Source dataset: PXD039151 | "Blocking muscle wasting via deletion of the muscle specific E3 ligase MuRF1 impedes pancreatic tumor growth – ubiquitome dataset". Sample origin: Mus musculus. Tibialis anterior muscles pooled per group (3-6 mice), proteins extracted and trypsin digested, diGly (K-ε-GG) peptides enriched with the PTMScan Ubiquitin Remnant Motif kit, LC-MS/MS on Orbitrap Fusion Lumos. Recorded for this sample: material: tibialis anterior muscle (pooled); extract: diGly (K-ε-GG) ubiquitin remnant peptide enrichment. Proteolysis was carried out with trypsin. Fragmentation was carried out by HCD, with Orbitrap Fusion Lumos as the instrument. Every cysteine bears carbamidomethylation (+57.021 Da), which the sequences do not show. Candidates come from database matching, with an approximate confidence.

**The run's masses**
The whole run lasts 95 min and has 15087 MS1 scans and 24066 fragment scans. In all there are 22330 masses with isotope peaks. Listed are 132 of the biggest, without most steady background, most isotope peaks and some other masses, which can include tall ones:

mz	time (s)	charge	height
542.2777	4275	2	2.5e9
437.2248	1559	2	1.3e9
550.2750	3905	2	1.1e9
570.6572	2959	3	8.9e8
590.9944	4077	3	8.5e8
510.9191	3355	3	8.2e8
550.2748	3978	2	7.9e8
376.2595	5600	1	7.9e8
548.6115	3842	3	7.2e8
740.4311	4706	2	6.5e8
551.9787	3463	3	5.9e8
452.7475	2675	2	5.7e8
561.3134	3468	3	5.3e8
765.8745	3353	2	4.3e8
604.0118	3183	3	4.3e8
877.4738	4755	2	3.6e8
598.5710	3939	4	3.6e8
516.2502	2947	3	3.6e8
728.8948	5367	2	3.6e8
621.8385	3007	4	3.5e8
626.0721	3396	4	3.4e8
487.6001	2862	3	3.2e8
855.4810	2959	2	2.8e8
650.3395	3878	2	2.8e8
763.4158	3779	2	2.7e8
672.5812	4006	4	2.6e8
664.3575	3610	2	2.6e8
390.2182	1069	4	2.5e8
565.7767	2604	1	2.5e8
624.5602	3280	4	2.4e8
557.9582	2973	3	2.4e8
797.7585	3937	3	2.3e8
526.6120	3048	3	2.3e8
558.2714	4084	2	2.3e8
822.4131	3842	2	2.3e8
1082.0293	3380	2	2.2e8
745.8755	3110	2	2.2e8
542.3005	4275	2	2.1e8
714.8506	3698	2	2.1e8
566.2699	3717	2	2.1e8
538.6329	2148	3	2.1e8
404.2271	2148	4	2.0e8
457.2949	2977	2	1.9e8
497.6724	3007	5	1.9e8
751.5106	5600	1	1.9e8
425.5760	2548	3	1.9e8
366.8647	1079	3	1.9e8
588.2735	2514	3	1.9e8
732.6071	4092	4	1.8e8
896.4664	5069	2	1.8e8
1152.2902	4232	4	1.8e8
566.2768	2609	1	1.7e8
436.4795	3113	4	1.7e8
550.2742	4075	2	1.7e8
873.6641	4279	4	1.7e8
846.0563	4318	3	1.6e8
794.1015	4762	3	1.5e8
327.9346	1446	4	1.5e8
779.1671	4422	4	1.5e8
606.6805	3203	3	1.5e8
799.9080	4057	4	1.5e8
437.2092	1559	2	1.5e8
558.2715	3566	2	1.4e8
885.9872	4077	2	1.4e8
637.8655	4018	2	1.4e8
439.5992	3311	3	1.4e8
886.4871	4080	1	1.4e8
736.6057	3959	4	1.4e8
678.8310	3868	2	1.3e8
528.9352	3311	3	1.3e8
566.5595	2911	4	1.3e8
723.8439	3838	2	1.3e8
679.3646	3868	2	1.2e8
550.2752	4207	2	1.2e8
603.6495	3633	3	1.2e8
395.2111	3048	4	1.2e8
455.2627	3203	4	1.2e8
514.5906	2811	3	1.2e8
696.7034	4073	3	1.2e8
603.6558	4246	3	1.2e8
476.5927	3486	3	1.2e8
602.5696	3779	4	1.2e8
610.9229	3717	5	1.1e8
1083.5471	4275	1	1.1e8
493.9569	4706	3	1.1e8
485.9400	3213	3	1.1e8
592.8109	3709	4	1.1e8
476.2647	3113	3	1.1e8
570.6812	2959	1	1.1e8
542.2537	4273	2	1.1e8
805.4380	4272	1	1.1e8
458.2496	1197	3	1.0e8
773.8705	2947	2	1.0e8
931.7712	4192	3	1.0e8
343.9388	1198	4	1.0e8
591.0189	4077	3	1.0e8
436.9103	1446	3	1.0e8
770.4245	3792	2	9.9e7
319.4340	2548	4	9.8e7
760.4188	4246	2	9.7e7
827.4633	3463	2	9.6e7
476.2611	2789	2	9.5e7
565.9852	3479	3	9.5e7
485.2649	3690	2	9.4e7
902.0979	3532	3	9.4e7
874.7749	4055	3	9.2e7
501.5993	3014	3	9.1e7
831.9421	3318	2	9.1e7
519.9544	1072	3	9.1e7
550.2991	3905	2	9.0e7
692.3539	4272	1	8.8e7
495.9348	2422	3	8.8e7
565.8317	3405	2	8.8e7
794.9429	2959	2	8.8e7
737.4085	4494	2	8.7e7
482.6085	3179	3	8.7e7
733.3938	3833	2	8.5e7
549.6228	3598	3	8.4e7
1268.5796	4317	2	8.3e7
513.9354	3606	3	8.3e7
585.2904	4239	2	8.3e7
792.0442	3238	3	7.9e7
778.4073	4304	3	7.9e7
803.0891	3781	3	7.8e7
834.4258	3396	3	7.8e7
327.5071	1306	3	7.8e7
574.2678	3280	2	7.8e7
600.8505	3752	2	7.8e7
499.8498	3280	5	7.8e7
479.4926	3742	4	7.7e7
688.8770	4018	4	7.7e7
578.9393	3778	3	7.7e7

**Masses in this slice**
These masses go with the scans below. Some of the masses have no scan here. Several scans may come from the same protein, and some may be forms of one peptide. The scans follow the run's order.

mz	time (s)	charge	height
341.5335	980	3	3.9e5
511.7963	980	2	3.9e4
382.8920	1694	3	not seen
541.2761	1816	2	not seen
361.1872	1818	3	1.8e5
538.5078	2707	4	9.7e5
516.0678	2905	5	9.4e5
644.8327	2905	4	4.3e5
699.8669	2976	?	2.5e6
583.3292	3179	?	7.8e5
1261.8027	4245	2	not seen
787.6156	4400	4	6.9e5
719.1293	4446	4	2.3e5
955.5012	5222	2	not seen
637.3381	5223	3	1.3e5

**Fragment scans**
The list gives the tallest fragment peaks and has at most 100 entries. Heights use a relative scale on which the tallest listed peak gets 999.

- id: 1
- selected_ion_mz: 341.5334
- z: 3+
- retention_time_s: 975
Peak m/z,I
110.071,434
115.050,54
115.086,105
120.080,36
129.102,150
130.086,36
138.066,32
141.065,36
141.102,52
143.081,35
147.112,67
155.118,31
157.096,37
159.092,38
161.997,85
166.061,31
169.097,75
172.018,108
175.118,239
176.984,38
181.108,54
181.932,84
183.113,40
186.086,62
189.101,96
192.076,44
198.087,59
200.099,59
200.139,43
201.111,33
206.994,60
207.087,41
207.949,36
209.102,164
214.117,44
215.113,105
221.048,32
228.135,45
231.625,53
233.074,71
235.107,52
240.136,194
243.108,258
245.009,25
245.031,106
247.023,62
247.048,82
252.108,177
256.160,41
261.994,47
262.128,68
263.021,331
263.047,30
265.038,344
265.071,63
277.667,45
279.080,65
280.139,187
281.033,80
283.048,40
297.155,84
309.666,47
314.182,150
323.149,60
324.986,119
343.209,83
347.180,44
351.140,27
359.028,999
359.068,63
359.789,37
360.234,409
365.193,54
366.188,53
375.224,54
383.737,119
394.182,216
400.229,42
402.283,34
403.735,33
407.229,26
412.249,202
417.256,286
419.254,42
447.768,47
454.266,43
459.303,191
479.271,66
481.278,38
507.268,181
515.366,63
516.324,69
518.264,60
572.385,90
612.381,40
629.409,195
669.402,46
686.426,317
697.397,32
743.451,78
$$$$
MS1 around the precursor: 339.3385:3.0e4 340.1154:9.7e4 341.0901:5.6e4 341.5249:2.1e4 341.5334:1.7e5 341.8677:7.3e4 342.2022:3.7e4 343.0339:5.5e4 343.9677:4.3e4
Fragment ions: 175.118 y1 | 417.256 y2 | 516.324 y3 | 629.409 y4 | 743.451 y5 | 143.081 b2 | 280.139 b3 | 394.182 b4 | 507.268 b5 | 400.229 y2-NH3 | 612.381 y4-NH3 | 262.128 b3-H2O | 115.086 a2 | 366.188 a4 | 479.271 a5 | 365.193 HNL internal | 110.071 imm(H)
Suggested sequence: AAHNLVK[+114.0429]R
Confidence: 0.99

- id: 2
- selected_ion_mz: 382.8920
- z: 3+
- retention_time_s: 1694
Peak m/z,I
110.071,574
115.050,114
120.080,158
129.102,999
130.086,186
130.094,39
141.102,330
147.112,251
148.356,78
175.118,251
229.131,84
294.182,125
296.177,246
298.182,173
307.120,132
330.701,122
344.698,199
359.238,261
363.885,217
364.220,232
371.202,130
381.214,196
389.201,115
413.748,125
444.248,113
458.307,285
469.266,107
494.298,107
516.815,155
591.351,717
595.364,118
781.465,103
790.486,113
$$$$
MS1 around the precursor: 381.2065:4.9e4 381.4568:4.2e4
Fragment ions: 147.112 y1 | 294.182 y2 | 381.214 y3 | 494.298 y4 | 591.351 y5 | 296.177 y5^2 | 790.486 y7 | 129.102 y1-H2O | 130.086 y1-NH3 | 120.080 imm(F)
Suggested sequence: K[+114.0429]NAKPLSFK
Confidence: 0.90
Runners-up: KNAK[+114.0429]PLSFK (prob. 0.05)
The fragments leave the site open.

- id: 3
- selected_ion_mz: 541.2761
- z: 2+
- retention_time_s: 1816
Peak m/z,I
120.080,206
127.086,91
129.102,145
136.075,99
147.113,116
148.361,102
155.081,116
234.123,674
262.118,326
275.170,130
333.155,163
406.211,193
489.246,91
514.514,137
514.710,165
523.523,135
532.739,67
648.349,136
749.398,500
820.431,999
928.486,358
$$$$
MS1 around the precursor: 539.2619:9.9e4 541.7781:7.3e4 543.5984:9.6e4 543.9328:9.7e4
Fragment ions: 147.113 y1 | 275.170 y3 | 406.211 y4 | 648.349 y5 | 749.398 y6 | 820.431 y7 | 262.118 b2 | 333.155 b3 | 129.102 y1-H2O | 234.123 a2 | 120.080 imm(F)
Suggested sequence: NFATK[+114.0429]MGAK
Confidence: 0.99

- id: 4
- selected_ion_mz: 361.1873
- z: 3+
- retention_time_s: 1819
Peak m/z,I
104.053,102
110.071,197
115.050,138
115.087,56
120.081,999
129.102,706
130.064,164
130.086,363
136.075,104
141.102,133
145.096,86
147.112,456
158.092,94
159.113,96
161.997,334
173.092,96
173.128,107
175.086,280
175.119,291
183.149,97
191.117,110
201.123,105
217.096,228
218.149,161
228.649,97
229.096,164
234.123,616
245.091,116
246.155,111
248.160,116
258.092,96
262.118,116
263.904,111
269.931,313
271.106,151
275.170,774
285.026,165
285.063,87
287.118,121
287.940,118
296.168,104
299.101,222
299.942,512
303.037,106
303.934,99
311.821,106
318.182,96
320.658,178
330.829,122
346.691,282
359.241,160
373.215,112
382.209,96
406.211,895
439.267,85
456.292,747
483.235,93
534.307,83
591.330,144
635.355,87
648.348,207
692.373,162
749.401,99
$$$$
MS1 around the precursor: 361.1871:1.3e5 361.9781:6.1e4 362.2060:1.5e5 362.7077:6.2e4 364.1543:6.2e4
The same neutral mass as scan 3, in a different charge state and at about the same time. Shared peaks include that scan's b2, y1, y3, y4, y5 and y6.
Fragment ions: 147.112 y1 | 218.149 y2 | 275.170 y3 | 406.211 y4 | 648.348 y5 | 749.401 y6 | 262.118 b2 | 129.102 y1-H2O | 130.086 y1-NH3 | 201.123 y2-NH3 | 245.091 b2-NH3 | 234.123 a2 | 104.053 imm(M) | 120.081 imm(F)
Suggested sequence: NFATK[+114.0429]MGAK
Confidence: 0.99

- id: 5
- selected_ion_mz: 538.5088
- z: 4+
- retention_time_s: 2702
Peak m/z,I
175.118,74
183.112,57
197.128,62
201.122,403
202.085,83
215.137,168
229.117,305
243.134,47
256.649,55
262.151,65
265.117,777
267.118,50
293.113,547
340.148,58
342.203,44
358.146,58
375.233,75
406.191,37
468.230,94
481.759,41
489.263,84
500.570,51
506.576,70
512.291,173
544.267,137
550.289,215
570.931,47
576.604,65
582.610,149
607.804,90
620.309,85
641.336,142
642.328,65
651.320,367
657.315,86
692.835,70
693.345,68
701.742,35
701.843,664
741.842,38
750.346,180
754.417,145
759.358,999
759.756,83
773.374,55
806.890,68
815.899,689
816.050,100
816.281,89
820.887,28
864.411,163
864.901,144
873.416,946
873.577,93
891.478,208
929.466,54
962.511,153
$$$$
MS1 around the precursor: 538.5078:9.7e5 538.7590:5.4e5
Fragment ions: 175.118 y1 | 262.151 y2 | 375.233 y3 | 512.291 y4 | 256.649 y4^2 | 641.336 y5 | 754.417 y6 | 891.478 y7 | 962.511 y8 | 481.759 y8^2 | 550.289 y9^2 | 607.804 y10^2 | 651.320 y11^2 | 701.843 y12^2 | 468.230 y12^3 | 759.358 y13^2 | 506.576 y13^3 | 815.899 y14^2 | 544.267 y14^3 | 873.416 y15^2 | 582.610 y15^3 | 620.309 y16^3 | 293.113 b2 | 406.191 b3 | 692.835 y12-H2O^2 | 750.346 y13-H2O^2 | 806.890 y14-H2O^2 | 864.411 y15-H2O^2 | 864.901 y15-NH3^2 | 265.117 a2 | 183.112 IS-H2O internal | 201.122 IS internal | 215.137 EI-CO internal | 229.117 ID internal | 243.134 EI internal | 342.203 IDL internal
Suggested sequence: YEIDLDTSDHAHLEHISR
Confidence: 0.99

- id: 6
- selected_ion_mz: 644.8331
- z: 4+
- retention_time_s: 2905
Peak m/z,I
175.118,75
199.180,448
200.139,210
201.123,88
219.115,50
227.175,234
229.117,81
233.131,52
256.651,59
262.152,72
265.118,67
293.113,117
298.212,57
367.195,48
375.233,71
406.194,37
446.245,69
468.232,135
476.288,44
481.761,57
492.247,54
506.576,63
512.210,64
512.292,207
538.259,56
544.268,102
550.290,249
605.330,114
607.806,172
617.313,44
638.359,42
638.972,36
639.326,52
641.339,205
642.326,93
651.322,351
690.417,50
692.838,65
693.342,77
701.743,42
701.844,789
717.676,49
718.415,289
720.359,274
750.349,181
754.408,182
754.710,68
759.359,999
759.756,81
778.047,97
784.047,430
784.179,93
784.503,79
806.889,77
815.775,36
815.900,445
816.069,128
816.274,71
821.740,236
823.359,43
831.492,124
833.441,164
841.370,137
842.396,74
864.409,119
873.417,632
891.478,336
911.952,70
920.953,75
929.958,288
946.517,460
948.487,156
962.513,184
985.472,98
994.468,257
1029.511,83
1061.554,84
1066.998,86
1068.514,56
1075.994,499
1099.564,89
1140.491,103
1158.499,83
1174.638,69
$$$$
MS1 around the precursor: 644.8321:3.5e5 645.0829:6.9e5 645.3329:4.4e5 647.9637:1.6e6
Compared with scan 5, the neutral mass is about 425.30 Da heavier. The peaks in common include scan 5's y11^2, y12^2, y12^3, y13^2, y13^3, y14^2, y14^3 and y15^2. Moved by the same mass: that scan's b2 to 718.415 (b6 here), b3 to 831.492 (b7 here).
Fragment ions: 175.118 y1 | 262.152 y2 | 375.233 y3 | 512.292 y4 | 256.651 y4^2 | 641.339 y5 | 754.408 y6 | 891.478 y7 | 446.245 y7^2 | 962.513 y8 | 481.761 y8^2 | 1099.564 y9 | 550.290 y9^2 | 367.195 y9^3 | 607.806 y10^2 | 651.322 y11^2 | 701.844 y12^2 | 468.232 y12^3 | 759.359 y13^2 | 506.576 y13^3 | 815.900 y14^2 | 544.268 y14^3 | 873.417 y15^2 | 929.958 y16^2 | 994.468 y17^2 | 1075.994 y18^2 | 717.676 y18^3 | 784.047 y20^3 | 821.740 y21^3 | 227.175 b2 | 298.212 b3 | 718.415 b6 | 831.492 b7 | 946.517 b8 | 1174.638 b10 | 911.952 b16^2 | 642.326 y11-H2O^2 | 692.838 y12-H2O^2 | 693.342 y12-NH3^2 | 750.349 y13-H2O^2 | 806.889 y14-H2O^2 | 864.409 y15-H2O^2 | 920.953 y16-H2O^2 | 985.472 y17-H2O^2 | 1066.998 y18-H2O^2 | 199.180 a2 | 690.417 a6 | 200.139 AK internal | 201.123 IS internal | 229.117 ID internal | 265.118 YE-CO internal | 293.113 YE internal | 406.194 YEI internal | 476.288 LAKY internal | 492.247 AKYE internal
Suggested sequence: ILAKYEIDLDTSDHAHLEHISR
Confidence: 0.99

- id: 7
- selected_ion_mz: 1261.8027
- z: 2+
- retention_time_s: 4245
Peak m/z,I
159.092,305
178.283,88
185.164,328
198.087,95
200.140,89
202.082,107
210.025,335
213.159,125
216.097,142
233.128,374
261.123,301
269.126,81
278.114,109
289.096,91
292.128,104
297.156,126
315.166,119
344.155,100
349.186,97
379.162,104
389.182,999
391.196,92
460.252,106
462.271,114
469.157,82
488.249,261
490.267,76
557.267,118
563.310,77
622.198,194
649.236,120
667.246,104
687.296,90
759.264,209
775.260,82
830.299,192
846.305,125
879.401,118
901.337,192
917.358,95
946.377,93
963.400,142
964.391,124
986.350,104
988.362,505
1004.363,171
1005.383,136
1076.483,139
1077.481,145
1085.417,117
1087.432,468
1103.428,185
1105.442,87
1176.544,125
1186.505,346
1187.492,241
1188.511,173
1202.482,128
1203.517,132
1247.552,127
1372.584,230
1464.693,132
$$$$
Fragment ions: none made
Suggested sequence: unknown

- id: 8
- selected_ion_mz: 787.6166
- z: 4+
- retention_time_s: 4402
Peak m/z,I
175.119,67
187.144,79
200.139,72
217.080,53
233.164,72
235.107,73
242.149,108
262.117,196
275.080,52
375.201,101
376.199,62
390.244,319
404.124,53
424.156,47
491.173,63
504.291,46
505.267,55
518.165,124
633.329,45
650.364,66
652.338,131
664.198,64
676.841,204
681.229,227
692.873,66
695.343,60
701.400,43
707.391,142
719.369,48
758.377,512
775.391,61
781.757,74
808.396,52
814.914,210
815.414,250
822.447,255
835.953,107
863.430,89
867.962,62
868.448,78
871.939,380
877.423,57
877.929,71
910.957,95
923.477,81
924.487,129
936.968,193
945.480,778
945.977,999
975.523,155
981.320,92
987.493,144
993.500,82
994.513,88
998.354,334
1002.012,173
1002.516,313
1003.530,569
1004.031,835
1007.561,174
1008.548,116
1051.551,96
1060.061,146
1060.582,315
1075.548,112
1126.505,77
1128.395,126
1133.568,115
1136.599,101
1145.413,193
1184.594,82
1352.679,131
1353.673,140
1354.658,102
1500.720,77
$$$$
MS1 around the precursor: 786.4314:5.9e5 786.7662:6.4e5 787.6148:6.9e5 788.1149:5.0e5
Fragment ions: 390.244 y3 | 505.267 y4 | 652.338 y5 | 822.447 y7 | 1007.561 y9 | 504.291 y9^2 | 1136.599 y10 | 633.329 y11^2 | 1352.679 y12 | 676.841 y12^2 | 758.377 y13^2 | 814.914 y14^2 | 871.939 y15^2 | 945.480 y16^2 | 1002.012 y17^2 | 1075.548 y18^2 | 877.423 y22^3 | 275.080 b2 | 404.124 b3 | 518.165 b4 | 681.229 b5 | 998.354 b8 | 1145.413 b9 | 863.430 y15-NH3^2 | 936.968 y16-NH3^2 | 993.500 y17-NH3^2 | 664.198 b5-NH3 | 981.320 b8-NH3 | 1128.395 b9-NH3 | 217.080 TD internal | 262.117 FN internal | 375.201 IFN internal | 815.414 y14^2 iso1 | 945.977 y16^2 iso1 | 1002.516 y17^2 iso1 | 1353.673 y12 iso1
Suggested sequence: CNENYTTDFIFNLYSEEGKGIFDSRK
Confidence: 0.99

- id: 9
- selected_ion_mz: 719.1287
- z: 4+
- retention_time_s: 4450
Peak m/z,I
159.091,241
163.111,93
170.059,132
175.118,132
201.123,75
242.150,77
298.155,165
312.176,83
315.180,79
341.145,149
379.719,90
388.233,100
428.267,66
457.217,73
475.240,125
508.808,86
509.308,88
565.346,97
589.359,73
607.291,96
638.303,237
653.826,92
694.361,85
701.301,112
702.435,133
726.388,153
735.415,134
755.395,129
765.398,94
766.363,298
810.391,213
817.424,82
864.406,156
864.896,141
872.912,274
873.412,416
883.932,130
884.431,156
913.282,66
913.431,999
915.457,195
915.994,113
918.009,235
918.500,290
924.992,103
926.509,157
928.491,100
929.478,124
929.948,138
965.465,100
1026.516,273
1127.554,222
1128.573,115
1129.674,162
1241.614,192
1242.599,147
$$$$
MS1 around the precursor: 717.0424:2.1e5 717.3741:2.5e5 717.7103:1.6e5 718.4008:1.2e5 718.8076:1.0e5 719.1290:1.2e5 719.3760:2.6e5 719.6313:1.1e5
Fragment ions: 175.118 y1 | 312.176 y2 | 475.240 y3 | 638.303 y4 | 766.363 y5 | 913.431 y6 | 457.217 y6^2 | 1026.516 y7 | 1127.554 y8 | 1241.614 y9 | 872.912 y13^2 | 315.180 b2 | 428.267 b3 | 388.233 b6^2 | 508.808 b8^2 | 1129.674 b9 | 565.346 b9^2 | 735.415 b12^2 | 864.406 y13-NH3^2 | 298.155 b2-NH3 | 379.719 b6-NH3^2 | 915.994 b15-NH3^2 | 242.150 LQ internal | 341.145 PEN internal | 159.091 imm(W) | 509.308 b8^2 iso1 | 873.412 y13^2 iso1
Suggested sequence: WKLPHLLQLPENYNTIFQYYHR
Confidence: 0.99

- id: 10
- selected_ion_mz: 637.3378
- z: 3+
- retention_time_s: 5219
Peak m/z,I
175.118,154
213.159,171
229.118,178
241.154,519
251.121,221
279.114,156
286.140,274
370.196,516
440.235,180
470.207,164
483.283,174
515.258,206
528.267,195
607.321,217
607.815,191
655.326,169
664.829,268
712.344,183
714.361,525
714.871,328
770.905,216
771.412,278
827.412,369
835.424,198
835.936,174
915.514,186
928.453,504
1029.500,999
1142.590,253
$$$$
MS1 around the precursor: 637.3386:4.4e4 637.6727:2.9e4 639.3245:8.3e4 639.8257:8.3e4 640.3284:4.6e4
Fragment ions: 175.118 y1 | 440.235 y3 | 655.326 y5 | 827.412 y7 | 928.453 y8 | 1029.500 y9 | 515.258 y9^2 | 1142.590 y10 | 607.321 y11^2 | 664.829 y12^2 | 714.361 y13^2 | 770.905 y14^2 | 835.424 y15^2 | 241.154 b2 | 370.196 b3 | 483.283 b4 | 213.159 a2 | 229.118 VE internal | 286.140 VDA internal | 771.412 y14^2 iso1
Suggested sequence: [+27.9949]-IVEIVDAITTTAQSHQR
Confidence: 0.85

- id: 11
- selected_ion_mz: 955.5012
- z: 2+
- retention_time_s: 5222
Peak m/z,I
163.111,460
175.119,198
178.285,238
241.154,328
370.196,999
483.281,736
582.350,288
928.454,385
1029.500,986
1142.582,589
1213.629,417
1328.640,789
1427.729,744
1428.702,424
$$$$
Same neutral mass as scan 10, in a different charge state and at about the same time. Recurring here: that scan's b2, b3, b4, y1, y8, y9 and y10.
Fragment ions: 175.119 y1 | 928.454 y8 | 1029.500 y9 | 1142.582 y10 | 1213.629 y11 | 1328.640 y12 | 1427.729 y13 | 241.154 b2 | 370.196 b3 | 483.281 b4 | 582.350 b5
Suggested sequence: [+27.9949]-IVEIVDAITTTAQSHQR
Confidence: 0.85

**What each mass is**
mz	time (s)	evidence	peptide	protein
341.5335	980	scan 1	AAHNLVK[+114.0429]R	Pfkm
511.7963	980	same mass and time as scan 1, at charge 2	AAHNLVK[+114.0429]R	Pfkm
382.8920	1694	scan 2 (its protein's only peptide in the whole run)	K[+114.0429]NAKPLSFK (site uncertain)	Fkbp3 (rests on one peptide)
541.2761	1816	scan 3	NFATK[+114.0429]MGAK	Pfkm
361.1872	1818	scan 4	NFATK[+114.0429]MGAK	Pfkm
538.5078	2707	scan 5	YEIDLDTSDHAHLEHISR	Pfkm
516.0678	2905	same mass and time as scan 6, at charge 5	ILAKYEIDLDTSDHAHLEHISR	Pfkm
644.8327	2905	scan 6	ILAKYEIDLDTSDHAHLEHISR	Pfkm
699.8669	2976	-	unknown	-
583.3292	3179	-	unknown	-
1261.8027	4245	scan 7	unknown	-
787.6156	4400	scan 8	CNENYTTDFIFNLYSEEGKGIFDSRK	Pfkm
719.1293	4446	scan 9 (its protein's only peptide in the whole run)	WKLPHLLQLPENYNTIFQYYHR	Ubr3 (rests on one peptide)
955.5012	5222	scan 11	[+27.9949]-IVEIVDAITTTAQSHQR	Pfkm
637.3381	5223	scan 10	[+27.9949]-IVEIVDAITTTAQSHQR	Pfkm

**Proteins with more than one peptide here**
- Scans 1, 3, 4, 5, 6, 8, 10 and 11: 6 peptides of ATP-dependent 6-phosphofructokinase, muscle type (Pfkm, P47857). These scans cover residues 101-108, 185-201, 631-656, 674-682 and 751-772 of its 780 residues.